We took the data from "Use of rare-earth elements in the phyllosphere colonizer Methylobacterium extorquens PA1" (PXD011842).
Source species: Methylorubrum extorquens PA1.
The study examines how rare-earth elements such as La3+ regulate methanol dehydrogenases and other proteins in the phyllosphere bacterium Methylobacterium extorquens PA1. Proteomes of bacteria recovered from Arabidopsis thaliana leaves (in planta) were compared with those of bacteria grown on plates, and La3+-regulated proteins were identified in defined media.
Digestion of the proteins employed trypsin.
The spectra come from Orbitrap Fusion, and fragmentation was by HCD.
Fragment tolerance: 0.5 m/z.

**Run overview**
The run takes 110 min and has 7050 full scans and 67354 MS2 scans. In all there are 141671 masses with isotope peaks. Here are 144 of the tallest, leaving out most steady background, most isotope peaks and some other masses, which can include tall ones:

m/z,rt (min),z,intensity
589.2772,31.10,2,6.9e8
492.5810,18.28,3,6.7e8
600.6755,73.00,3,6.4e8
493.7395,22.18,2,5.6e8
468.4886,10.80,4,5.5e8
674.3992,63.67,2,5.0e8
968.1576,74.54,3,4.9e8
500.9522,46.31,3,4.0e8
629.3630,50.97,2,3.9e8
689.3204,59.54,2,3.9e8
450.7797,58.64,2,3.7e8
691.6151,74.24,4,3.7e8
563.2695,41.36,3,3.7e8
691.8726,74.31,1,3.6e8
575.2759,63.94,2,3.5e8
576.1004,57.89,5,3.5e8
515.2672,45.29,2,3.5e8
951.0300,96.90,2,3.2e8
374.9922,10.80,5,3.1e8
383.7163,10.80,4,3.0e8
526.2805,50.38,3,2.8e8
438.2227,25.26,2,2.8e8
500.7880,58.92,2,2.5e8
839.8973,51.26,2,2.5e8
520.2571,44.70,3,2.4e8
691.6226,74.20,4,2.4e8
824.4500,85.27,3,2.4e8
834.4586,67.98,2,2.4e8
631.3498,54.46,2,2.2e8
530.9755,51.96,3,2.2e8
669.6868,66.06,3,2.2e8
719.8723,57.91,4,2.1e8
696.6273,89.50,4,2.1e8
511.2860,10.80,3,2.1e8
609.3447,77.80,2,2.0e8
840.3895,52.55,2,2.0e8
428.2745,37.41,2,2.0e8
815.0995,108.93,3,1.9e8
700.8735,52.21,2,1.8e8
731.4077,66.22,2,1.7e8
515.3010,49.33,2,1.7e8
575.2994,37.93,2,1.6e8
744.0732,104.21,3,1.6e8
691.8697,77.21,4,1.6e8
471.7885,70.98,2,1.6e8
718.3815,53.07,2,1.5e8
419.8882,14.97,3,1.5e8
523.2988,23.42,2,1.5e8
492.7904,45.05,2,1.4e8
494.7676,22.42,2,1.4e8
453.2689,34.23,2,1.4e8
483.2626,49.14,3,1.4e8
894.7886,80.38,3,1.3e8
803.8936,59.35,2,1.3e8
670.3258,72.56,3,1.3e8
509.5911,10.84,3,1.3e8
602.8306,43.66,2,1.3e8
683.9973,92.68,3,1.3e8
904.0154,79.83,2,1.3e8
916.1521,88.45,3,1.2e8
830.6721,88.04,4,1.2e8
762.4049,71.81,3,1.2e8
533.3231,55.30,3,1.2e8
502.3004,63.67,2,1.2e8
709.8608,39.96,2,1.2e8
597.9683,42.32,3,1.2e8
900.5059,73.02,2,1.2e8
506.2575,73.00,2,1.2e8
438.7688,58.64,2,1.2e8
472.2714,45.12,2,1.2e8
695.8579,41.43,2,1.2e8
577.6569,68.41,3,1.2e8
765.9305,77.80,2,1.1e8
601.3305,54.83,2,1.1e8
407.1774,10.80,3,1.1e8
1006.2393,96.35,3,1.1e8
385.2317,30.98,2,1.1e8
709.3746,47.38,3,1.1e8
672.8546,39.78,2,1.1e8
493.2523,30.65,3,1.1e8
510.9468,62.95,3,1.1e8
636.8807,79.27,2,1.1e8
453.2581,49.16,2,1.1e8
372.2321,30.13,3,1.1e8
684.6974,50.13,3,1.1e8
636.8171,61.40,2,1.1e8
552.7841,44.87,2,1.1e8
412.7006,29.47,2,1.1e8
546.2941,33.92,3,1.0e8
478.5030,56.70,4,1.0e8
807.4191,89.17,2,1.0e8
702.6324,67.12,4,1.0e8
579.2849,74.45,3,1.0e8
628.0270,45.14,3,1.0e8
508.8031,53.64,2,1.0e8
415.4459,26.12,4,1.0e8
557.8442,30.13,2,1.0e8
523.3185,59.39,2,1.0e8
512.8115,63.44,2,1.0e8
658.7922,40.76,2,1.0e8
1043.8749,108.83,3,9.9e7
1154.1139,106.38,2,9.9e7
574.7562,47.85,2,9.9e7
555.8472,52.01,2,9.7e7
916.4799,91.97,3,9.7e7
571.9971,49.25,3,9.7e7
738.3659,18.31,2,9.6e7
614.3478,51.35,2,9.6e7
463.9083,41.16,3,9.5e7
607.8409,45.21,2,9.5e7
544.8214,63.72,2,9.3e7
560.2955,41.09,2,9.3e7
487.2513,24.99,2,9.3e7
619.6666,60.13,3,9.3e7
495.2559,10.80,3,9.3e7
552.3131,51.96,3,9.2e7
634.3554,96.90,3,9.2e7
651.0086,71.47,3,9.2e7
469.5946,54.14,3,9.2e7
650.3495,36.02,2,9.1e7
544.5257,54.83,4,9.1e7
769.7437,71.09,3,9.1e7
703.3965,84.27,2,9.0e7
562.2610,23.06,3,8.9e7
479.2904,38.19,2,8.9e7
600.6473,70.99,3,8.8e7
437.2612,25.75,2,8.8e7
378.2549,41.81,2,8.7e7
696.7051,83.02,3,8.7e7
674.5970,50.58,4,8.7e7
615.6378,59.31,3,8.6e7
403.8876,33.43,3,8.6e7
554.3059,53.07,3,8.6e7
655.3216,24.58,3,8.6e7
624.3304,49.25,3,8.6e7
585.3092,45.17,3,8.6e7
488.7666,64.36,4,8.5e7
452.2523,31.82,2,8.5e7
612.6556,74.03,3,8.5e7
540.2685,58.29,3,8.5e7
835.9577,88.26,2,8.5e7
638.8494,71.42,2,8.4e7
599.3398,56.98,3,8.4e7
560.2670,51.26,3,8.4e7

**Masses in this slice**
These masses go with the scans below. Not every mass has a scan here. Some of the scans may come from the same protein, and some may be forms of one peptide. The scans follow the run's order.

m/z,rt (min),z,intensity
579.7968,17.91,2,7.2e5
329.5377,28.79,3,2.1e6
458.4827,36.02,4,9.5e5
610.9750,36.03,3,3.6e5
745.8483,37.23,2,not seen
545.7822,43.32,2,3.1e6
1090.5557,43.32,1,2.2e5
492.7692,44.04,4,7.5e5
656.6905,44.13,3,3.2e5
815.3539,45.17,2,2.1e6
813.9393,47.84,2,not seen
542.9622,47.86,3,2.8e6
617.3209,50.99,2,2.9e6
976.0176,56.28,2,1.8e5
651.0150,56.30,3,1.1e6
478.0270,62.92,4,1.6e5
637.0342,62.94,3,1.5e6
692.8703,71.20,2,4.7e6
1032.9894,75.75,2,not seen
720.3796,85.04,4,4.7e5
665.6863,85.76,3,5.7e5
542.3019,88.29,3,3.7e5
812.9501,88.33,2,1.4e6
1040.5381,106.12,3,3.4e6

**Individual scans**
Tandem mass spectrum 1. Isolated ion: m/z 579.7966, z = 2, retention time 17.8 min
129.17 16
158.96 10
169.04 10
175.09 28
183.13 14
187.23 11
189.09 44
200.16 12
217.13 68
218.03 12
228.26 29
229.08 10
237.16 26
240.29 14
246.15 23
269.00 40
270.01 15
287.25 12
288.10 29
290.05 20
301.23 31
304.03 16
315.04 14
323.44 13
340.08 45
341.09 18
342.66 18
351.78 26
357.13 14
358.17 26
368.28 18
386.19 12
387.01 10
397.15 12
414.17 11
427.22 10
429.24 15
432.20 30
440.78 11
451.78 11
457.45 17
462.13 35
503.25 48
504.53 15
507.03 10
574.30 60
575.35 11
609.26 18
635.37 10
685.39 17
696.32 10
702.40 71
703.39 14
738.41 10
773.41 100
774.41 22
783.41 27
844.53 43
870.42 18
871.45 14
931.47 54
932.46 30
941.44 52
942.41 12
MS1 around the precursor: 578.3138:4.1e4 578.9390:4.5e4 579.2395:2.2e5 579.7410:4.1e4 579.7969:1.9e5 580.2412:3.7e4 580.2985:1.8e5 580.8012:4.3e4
Annotation: y1 175.09 | y2 304.03 | y3 432.20 | y4 503.25 | y5 574.30 | y6 702.40 | y6++ 351.78 | y7 773.41 | y8 844.53 | y9 931.47 | b2 129.17 | b3 228.26 | b4 315.04 | b5 386.19 | b5-H2O 368.28 | a3 200.16 | a5 358.17 | y5 isotope 575.35 | y6 isotope 703.39 | y7 isotope 774.41 | y9 isotope 932.46
What it could be:
1. GAVSAAQAAQER [99%]

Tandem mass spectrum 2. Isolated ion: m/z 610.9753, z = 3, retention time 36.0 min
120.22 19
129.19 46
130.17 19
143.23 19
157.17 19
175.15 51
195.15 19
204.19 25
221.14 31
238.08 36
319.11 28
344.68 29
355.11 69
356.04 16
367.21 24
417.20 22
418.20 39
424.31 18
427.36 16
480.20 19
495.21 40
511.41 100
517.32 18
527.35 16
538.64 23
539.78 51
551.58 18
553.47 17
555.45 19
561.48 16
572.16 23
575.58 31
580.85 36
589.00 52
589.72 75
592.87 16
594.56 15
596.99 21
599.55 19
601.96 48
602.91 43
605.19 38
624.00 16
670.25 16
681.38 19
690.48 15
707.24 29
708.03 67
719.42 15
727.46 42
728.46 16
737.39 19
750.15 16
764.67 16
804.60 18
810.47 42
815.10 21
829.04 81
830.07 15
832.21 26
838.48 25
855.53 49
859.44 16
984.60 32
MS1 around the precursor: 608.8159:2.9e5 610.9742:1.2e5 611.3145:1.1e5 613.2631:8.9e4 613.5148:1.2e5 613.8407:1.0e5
Annotation: y1 175.15 | y3 417.20 | y5++ 344.68 | y8++ 511.41 | y9++ 575.58 | b7 810.47 | b10++ 572.16 | b12++ 708.03 | b13++ 764.67 | b14++ 829.04 | a2 or y1-H2O 157.17 | b6 or y11++ 681.38 | precursor-H2O+++ 605.19 | imm(F) 120.22
What it could be:
1. AIRENPEAFDRDLER [98%]

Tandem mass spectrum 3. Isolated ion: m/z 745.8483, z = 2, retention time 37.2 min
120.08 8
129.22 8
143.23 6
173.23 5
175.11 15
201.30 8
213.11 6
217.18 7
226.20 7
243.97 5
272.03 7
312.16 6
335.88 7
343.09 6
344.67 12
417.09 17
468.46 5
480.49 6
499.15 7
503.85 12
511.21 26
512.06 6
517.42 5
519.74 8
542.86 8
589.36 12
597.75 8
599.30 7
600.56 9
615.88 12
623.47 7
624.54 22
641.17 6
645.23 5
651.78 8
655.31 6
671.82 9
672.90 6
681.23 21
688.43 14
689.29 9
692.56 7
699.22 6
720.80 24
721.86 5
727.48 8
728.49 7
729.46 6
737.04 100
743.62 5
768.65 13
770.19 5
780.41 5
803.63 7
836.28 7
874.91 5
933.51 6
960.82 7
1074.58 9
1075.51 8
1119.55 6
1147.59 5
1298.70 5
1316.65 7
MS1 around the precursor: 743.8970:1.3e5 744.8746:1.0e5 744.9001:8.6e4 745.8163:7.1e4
Relative to scan 2, this peptide measures about 340.22 Da lighter. Recurring here: that scan's y1, y3 and y8++.
Annotation: y1 175.11 | y3 417.09 | y8++ 511.21 | y10++ 624.54 | y11++ 681.23 | b2 243.97 | b9 1074.58 | b11 1316.65 | y7-NH3 933.51 | b2-H2O 226.20 | b11-H2O 1298.70 | y5 or b6 688.43 | precursor-H2O++ 737.04 | imm(F) 120.08
What it could be:
1. ENPEAFDRDLER [99%]

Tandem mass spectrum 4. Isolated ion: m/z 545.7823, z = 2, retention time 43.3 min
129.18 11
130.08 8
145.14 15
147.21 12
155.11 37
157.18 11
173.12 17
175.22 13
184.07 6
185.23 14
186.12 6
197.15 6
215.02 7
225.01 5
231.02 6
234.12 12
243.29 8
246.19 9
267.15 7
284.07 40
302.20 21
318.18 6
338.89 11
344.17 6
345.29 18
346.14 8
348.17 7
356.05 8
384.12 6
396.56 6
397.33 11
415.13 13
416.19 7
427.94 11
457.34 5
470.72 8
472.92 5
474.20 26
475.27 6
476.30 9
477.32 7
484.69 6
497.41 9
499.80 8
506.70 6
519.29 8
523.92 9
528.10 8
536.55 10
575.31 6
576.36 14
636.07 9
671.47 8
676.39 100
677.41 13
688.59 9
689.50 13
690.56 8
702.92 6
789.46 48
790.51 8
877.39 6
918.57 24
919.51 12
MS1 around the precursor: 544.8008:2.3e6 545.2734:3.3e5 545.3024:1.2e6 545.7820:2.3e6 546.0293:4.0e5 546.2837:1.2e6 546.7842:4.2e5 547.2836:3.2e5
Annotation: y1 175.22 | y2 246.19 | y3 345.29 | y4 474.20 | y6 676.39 | y6++ 338.89 | y7 789.46 | y8 918.57 | b2 173.12 | b3 302.20 | b4 415.13 | y1-H2O 157.18 | y4-NH3 457.34 | b2-H2O 155.11 | b3-H2O 284.07 | b4-H2O 397.33 | a2 145.14 | y4 isotope 475.27 | y6 isotope 677.41 | y7 isotope 790.51 | y8 isotope 919.51
What it could be:
1. ATELMAEVAR [99%]

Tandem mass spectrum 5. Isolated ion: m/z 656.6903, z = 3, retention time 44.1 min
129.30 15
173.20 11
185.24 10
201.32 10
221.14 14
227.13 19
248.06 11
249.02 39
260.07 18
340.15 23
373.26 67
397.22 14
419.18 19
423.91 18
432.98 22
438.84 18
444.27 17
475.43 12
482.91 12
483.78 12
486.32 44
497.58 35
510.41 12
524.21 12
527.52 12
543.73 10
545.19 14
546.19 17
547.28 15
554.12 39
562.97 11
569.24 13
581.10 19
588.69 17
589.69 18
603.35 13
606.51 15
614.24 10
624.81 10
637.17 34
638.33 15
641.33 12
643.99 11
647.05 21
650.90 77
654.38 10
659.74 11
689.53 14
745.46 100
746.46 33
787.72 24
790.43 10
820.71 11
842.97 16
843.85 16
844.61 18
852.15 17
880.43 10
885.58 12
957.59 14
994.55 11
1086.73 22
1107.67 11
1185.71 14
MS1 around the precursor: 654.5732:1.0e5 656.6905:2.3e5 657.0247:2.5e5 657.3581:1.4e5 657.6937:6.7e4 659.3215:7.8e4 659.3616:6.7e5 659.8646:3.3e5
Annotation: y3 373.26 | y4 444.27 | y7 745.46 | y8 844.61 | y9 957.59 | y10 1086.73 | y10++ 543.73 | y11 1185.71 | y15++ 852.15 | b9++ 562.97 | b8-H2O++ 497.58 | b9-H2O++ 554.12 | b10-H2O++ 603.35 | b11-H2O++ 647.05 | precursor-H2O+++ 650.90 | y7 isotope 746.46
What it could be:
1. QHQFNKVELVSITAPEK [99%]

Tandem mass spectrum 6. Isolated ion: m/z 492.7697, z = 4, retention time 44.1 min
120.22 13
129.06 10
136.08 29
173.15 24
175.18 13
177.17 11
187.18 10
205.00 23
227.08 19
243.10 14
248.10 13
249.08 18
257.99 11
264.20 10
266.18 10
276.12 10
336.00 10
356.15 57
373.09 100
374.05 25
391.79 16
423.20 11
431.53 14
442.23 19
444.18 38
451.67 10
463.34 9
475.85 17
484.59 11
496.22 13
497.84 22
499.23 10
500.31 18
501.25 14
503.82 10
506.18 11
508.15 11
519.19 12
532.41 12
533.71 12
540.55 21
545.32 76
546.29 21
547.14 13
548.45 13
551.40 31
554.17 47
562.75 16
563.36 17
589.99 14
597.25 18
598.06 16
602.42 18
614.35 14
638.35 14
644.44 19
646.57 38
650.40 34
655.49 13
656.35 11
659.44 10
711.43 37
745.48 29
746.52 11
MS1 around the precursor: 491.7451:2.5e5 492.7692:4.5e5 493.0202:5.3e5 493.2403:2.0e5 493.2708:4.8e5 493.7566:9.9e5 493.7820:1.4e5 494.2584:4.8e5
Same neutral mass as scan 5, in a different charge state and at about the same time. The peaks in common include that scan's y3, y4 and y7.
Annotation: y2 276.12 | y3 373.09 | y4 444.18 | y5 545.32 | y7 745.48 | b2 266.18 | b8++ 506.18 | b2-H2O 248.10 | imm(F) 120.22 | y3 isotope 374.05 | y5 isotope 546.29 | y7 isotope 746.52
What it could be:
1. QHQFNKVELVSITAPEK [99%]

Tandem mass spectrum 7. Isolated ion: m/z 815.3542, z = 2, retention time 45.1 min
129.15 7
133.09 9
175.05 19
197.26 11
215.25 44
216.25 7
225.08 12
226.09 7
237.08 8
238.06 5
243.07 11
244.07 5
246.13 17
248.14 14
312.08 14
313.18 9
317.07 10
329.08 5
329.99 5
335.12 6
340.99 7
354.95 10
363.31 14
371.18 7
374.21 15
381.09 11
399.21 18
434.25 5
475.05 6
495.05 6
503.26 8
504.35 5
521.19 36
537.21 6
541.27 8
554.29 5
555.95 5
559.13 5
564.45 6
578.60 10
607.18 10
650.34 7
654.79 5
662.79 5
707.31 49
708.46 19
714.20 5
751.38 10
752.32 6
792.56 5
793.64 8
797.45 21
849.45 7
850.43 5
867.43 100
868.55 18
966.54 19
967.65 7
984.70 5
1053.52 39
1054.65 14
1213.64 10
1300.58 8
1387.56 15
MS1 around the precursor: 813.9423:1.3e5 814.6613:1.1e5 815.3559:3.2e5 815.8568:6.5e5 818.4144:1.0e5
Annotation: y1 175.05 | y2 246.13 | y3 374.21 | y4 521.19 | y5 650.34 | y6 707.31 | y7 867.43 | y7++ 434.25 | y8 966.54 | y9 1053.52 | y10 1213.64 | y10++ 607.18 | y11 1300.58 | y12 1387.56 | b2 243.07 | b3 329.99 | y4-H2O 503.26 | y7-H2O 849.45 | b2-H2O 225.08 | b3-H2O 312.08 | b4-H2O 399.21 | b5-H2O 559.13 | a2 215.25 | y6 isotope 708.46 | y7 isotope 868.55 | y8 isotope 967.65 | y9 isotope 1054.65
What it could be:
1. EISSC(+57.02)SVC(+57.02)GEFQAR [99%]

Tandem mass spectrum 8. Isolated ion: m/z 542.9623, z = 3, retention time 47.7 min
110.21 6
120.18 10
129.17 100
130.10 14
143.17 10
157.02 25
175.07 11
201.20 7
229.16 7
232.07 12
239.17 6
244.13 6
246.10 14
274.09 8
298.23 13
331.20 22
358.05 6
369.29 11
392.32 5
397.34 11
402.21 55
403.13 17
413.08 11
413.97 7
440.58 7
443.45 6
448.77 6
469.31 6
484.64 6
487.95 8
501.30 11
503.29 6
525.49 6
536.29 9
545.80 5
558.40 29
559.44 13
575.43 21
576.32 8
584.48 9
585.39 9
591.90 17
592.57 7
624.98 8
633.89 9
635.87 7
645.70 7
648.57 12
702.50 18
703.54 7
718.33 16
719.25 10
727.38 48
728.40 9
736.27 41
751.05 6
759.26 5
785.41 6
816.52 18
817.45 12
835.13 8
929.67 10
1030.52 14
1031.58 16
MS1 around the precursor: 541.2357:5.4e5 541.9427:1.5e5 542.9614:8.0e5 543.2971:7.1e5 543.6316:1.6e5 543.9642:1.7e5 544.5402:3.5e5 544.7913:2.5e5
Annotation: y1 175.07 | y2 232.07 | y3 331.20 | y4 402.21 | y5 501.30 | y6 558.40 | y8 702.50 | y9 816.52 | y11 1030.52 | y12++ 584.48 | y13++ 633.89 | y15++ 736.27 | y16++ 785.41 | b2 157.02 | b16++ 727.38 | y12-H2O++ 575.43 | y13-H2O++ 624.98 | b8-H2O++ 397.34 | a2 129.17 | b16-NH3++ or b16-H2O++ 718.33 | imm(F) 120.18 | y4 isotope 403.13 | y6 isotope 559.44 | y8 isotope 703.54 | y9 isotope 817.45
What it could be:
1. GVGFVHTLNGSGVAVGR [99%]

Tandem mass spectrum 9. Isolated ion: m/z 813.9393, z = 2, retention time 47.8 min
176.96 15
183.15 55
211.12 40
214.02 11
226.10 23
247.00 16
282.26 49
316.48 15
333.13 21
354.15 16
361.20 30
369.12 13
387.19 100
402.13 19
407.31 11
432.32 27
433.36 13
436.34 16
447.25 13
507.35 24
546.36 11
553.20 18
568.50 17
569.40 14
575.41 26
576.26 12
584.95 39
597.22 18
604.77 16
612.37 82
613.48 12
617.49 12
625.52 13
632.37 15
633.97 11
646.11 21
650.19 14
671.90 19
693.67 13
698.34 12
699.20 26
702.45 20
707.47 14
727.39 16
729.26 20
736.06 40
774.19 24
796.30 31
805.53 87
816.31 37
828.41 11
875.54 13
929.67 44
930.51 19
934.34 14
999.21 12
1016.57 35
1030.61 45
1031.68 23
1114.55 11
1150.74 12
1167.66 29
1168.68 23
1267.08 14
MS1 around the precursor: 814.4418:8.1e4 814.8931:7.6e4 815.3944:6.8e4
The same neutral mass as scan 8, at another charge and at about the same time. Recurring here: scan 8's y4, y8, y9, y11, y13++ and y15++.
Annotation: y4 402.13 | y8 702.45 | y9 816.31 | y10 929.67 | y11 1030.61 | y12 1167.66 | y13++ 633.97 | y14++ 707.47 | y15++ 736.06 | b4 361.20 | b6 597.22 | b7 698.34 | a4 333.13 | a5 432.32 | y10 isotope 930.51 | y11 isotope 1031.68 | y12 isotope 1168.68
What it could be:
1. GVGFVHTLNGSGVAVGR [99%]

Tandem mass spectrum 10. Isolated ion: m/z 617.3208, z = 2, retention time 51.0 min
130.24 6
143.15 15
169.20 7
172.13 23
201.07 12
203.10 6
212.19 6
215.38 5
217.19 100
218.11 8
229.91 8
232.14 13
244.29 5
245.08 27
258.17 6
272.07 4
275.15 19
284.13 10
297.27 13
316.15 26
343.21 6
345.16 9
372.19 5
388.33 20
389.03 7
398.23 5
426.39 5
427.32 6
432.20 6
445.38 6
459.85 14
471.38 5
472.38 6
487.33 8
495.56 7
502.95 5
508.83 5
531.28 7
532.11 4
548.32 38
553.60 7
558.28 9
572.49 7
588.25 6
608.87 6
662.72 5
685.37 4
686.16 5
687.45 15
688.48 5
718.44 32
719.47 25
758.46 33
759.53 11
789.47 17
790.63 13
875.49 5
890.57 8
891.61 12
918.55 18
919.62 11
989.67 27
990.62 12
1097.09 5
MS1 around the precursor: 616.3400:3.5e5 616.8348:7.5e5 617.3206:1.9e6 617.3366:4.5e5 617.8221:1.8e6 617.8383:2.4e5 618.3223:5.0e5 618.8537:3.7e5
Annotation: y2 275.15 | y3 388.33 | y4 487.33 | y5 558.28 | y6 687.45 | y7 758.46 | y8 918.55 | y8++ 459.85 | y9 989.67 | b2 245.08 | b3 316.15 | y2-NH3 258.17 | a2 217.19 | y6 isotope 688.48 | y7 isotope 759.53 | y8 isotope 919.62 | y9 isotope 990.62
What it could be:
1. MLAC(+57.02)AEAVLQK [99%]

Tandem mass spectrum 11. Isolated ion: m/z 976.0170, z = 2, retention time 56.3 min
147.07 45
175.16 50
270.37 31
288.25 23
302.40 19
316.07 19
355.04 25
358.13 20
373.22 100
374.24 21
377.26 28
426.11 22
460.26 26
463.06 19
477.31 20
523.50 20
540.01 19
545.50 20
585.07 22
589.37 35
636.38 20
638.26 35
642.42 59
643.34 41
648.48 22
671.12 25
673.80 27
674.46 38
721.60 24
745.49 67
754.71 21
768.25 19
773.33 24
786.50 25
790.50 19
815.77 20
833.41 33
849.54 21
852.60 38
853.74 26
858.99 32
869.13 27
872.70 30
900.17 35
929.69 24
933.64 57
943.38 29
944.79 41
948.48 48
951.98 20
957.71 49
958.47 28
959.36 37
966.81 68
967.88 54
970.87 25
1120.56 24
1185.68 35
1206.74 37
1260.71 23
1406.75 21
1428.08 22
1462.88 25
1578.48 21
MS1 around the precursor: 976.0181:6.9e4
Relative to scan 5, this peptide measures about 17.03 Da lighter. Shared peaks include scan 5's y3, y7, y9 and y11.
Annotation: y1 147.07 | y3 373.22 | y7 745.49 | y9 957.71 | y11 1185.68 | b3 377.26 | b5 638.26 | b10 1206.74 | b12 1406.75 | y12-H2O++ 648.48 | y5 or b9-H2O++ 545.50 | precursor-H2O++ 966.81 | y3 isotope 374.24
What it could be:
1. (-17.03)-QHQFNKVELVSITAPEK [99%]

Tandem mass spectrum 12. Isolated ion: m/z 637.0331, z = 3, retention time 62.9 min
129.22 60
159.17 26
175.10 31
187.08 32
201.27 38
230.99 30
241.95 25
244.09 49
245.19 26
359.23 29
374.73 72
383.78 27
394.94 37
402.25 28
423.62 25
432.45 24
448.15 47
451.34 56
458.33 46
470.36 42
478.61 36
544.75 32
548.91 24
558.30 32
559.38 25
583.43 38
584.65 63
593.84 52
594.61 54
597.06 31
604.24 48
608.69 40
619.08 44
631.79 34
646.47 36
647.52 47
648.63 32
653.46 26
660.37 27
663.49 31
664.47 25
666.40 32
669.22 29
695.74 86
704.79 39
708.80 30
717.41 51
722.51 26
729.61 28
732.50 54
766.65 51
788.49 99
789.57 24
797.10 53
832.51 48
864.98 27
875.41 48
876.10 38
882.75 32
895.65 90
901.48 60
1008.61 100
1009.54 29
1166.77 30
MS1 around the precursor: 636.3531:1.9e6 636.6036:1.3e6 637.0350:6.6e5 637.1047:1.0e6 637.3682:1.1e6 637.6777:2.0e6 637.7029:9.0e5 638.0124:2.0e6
Annotation: y5 604.24 | y6 717.41 | y6++ 359.23 | y7 788.49 | y8 901.48 | b8 766.65 | b8++ 383.78 | b9 895.65 | b10 1008.61 | b12++ 597.06 | b13++ 653.46 | a1 or y1-H2O 129.22 | y7 isotope 789.57 | b10 isotope 1009.54
What it could be:
1. RGLAPLSAELIALDDARK [99%]

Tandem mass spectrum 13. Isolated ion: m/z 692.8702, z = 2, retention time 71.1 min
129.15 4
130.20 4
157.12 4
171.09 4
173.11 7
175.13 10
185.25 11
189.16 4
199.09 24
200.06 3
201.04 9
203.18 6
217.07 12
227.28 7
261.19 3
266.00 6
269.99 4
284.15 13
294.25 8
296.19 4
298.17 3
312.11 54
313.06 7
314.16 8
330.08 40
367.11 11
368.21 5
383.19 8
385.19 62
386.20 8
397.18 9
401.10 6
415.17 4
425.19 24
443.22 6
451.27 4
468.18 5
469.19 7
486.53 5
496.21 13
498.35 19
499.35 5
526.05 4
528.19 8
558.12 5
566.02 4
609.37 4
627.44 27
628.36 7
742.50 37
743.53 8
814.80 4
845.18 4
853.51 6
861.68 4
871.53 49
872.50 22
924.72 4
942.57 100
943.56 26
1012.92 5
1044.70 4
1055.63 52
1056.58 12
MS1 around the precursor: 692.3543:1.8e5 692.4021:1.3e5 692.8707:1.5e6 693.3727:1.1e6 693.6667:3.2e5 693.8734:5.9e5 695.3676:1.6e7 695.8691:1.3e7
Annotation: y1 175.13 | y3 385.19 | y4 498.35 | y5 627.44 | y6 742.50 | y7 871.53 | y8 942.57 | y9 1055.63 | b2 217.07 | b3 330.08 | b4 443.22 | y1-H2O 157.12 | y5-H2O 609.37 | y7-H2O 853.51 | b2-H2O 199.09 | b3-H2O 312.11 | b4-H2O 425.19 | b5-H2O 496.21 | a2 189.16 | y3 isotope 386.20 | y4 isotope 499.35 | y6 isotope 743.53 | y7 isotope 872.50 | y8 isotope 943.56 | y9 isotope 1056.58
What it could be:
1. ESILAEDELPLR [99%]

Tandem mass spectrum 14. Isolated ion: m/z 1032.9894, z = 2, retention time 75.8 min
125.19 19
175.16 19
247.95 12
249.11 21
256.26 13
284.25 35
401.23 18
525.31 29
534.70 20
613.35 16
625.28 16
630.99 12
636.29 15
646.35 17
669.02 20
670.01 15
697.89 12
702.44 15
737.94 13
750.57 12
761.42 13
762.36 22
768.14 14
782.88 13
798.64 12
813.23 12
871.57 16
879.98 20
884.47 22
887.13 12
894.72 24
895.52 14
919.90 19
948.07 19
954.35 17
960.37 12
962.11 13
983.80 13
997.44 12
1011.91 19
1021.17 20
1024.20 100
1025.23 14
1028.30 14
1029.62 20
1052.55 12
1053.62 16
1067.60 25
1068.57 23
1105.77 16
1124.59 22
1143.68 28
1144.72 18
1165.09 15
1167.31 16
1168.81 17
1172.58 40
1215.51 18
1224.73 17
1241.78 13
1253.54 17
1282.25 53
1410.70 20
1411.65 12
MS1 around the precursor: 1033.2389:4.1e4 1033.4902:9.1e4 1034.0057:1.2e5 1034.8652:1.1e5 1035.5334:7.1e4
Annotation: y6 636.29 | y10 1052.55 | y12 1224.73 | y14 1410.70 | y15++ 762.36 | b2-NH3 249.11 | b4-NH3 525.31 | a8 884.47 | precursor-H2O++ 1024.20
What it could be:
1. QHFELGEATGLMDFEAAAK [90%]

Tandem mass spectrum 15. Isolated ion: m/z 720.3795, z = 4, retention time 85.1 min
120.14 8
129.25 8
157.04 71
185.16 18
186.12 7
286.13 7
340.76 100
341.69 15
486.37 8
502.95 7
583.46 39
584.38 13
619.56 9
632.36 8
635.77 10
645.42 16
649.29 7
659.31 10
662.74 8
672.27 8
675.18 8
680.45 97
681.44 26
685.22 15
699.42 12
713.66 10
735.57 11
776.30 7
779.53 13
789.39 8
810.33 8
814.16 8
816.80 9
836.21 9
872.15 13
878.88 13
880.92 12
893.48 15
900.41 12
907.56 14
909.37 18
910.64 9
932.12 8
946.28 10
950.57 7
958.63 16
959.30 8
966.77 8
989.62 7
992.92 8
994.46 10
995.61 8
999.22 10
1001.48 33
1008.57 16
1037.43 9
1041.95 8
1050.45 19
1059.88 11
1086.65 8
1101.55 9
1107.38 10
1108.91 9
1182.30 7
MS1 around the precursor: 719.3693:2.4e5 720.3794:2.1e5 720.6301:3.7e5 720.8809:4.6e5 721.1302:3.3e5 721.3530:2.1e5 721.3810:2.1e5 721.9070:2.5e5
Annotation: y4 486.37 | y5 583.46 | y6 680.45 | y6++ 340.76 | y7 779.53 | y19++ 1059.88 | b2 185.16 | y1-H2O or a2 157.04 | imm(F) 120.14 | y5 isotope 584.38 | y6 isotope 681.44
What it could be:
1. ALGQFMLDLHTGEHGYTEVVPPVLVR [90%]

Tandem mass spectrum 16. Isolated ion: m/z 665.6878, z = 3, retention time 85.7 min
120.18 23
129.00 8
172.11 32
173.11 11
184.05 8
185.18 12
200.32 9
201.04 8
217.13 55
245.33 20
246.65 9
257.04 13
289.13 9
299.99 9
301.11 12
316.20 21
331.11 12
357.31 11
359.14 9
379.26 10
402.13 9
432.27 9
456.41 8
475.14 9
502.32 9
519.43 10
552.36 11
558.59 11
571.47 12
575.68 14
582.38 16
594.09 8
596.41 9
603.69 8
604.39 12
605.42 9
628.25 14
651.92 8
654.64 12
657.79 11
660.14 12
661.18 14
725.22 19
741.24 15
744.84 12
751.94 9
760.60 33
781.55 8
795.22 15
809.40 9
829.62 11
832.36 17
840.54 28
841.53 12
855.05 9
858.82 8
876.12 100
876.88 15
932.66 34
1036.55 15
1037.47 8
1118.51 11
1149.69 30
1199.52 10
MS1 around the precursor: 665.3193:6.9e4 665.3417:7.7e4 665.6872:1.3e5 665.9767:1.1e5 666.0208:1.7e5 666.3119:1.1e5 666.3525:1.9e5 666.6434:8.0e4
Against scan 10, this peptide measures about 761.41 Da heavier. The peaks in common include that scan's b2 and b3. Shifted by that mass, divided by the ion's charge: scan 10's y2 to 1036.55 (y8 here), y3 to 1149.69 (y9 here), y8++ to 840.54 (y14++ here).
Annotation: y4 552.36 | y8 1036.55 | y9 1149.69 | y9++ 575.68 | y12++ 725.22 | y13++ 760.60 | y14++ 840.54 | y15++ 876.12 | y16++ 932.66 | b2 245.33 | b3 316.20 | b15++ 829.62 | a2 217.13 | y8 isotope 1037.47
What it could be:
1. MLAC(+57.02)AEAVLQKLDLTYR [99%]

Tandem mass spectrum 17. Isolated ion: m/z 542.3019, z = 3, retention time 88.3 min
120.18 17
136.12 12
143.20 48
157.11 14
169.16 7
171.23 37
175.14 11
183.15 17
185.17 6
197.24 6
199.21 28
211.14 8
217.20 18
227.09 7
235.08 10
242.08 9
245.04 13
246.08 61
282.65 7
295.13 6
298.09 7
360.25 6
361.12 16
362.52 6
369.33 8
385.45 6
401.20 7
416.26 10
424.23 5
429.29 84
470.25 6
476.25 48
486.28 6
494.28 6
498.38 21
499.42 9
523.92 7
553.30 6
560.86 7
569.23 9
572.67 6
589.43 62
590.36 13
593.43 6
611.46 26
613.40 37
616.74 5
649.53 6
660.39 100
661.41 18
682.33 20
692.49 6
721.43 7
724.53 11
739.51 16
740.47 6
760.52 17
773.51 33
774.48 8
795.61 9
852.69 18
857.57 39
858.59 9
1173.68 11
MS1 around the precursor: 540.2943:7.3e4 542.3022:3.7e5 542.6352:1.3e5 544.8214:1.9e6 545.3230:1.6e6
Annotation: y1 175.14 | y2 246.08 | y3 361.12 | y4 476.25 | y5 589.43 | y6 660.39 | y7 773.51 | y11 1173.68 | y13++ 692.49 | b2 171.23 | b8 739.51 | b9 852.69 | y1-H2O 157.11 | b8-H2O 721.43 | a2 143.20 | y5 isotope 590.36 | y6 isotope 661.41 | b8 isotope 740.47 | y7 isotope 774.48
What it could be:
1. GLAPLSAELIALDDAR [99%]

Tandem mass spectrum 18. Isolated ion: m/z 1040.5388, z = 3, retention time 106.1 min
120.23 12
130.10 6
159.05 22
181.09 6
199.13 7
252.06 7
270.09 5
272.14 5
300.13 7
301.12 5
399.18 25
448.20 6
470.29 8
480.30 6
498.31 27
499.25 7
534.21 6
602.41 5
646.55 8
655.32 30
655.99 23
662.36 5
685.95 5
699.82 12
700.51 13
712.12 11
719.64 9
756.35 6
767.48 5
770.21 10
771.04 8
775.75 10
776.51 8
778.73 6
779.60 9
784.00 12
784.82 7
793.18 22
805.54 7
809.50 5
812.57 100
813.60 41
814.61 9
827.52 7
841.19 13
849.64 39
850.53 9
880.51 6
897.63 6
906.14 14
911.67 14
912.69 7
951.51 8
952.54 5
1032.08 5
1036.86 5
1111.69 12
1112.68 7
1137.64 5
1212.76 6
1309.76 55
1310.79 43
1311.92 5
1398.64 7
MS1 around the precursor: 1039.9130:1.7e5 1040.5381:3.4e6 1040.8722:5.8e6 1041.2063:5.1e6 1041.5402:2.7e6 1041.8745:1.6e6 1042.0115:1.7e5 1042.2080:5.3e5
Annotation: y5 602.41 | y7 812.57 | y8 911.67 | y10 1111.69 | y11 1212.76 | y12 1309.76 | y12++ 655.32 | y13++ 712.12 | b4 534.21 | b5 662.36 | b6 809.50 | b7 880.51 | b8 951.51 | b10 1137.64 | b12 1398.64 | b12++ 699.82 | b13++ 793.18 | b14++ 849.64 | b15++ 906.14 | b13-H2O++ 784.00 | imm(F) 120.23 | imm(W) 159.05 | y7 isotope 813.60 | y8 isotope 912.69 | b8 isotope 952.54 | y10 isotope 1112.68 | y12 isotope 1310.79
What it could be:
1. FRDDQFAAGENFWLIPTAEVPLTNLVR [99%]

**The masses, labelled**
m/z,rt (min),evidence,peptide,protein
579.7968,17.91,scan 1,GAVSAAQAAQER,serS
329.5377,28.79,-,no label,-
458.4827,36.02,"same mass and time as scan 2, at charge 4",AIRENPEAFDRDLER,serS
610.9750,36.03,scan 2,AIRENPEAFDRDLER,serS
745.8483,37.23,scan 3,ENPEAFDRDLER,serS
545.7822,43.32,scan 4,ATELMAEVAR,serS
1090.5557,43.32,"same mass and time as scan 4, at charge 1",ATELMAEVAR,serS
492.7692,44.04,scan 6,QHQFNKVELVSITAPEK,serS
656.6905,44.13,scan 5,QHQFNKVELVSITAPEK,serS
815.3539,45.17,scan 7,EISSC(+57.02)SVC(+57.02)GEFQAR,serS
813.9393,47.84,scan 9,GVGFVHTLNGSGVAVGR,serS
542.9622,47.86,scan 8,GVGFVHTLNGSGVAVGR,serS
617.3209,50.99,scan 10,MLAC(+57.02)AEAVLQK,serS
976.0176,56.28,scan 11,(-17.03)-QHQFNKVELVSITAPEK,serS
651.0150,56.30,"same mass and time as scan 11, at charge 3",(-17.03)-QHQFNKVELVSITAPEK,serS
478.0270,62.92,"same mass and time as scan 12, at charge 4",RGLAPLSAELIALDDARK,serS
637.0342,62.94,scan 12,RGLAPLSAELIALDDARK,serS
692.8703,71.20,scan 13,ESILAEDELPLR,serS
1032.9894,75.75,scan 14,QHFELGEATGLMDFEAAAK,serS
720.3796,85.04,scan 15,ALGQFMLDLHTGEHGYTEVVPPVLVR,serS
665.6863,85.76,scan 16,MLAC(+57.02)AEAVLQKLDLTYR,serS
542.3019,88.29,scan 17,GLAPLSAELIALDDAR,serS
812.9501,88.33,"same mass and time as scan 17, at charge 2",GLAPLSAELIALDDAR,serS
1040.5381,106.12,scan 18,FRDDQFAAGENFWLIPTAEVPLTNLVR,serS

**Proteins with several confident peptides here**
- Scans 1, 2, 3, 4, 5, 6, 7, 8, 9, 10, 11, 12, 13, 14, 15, 16, 17 and 18: 15 peptides of Serine--tRNA ligase (serS, A9VY49, Methylorubrum extorquens). These scans cover residues 6-50, 70-79, 140-158, 177-202, 215-253, 278-294, 302-318, 349-362 and 375-391 of its 428 residues.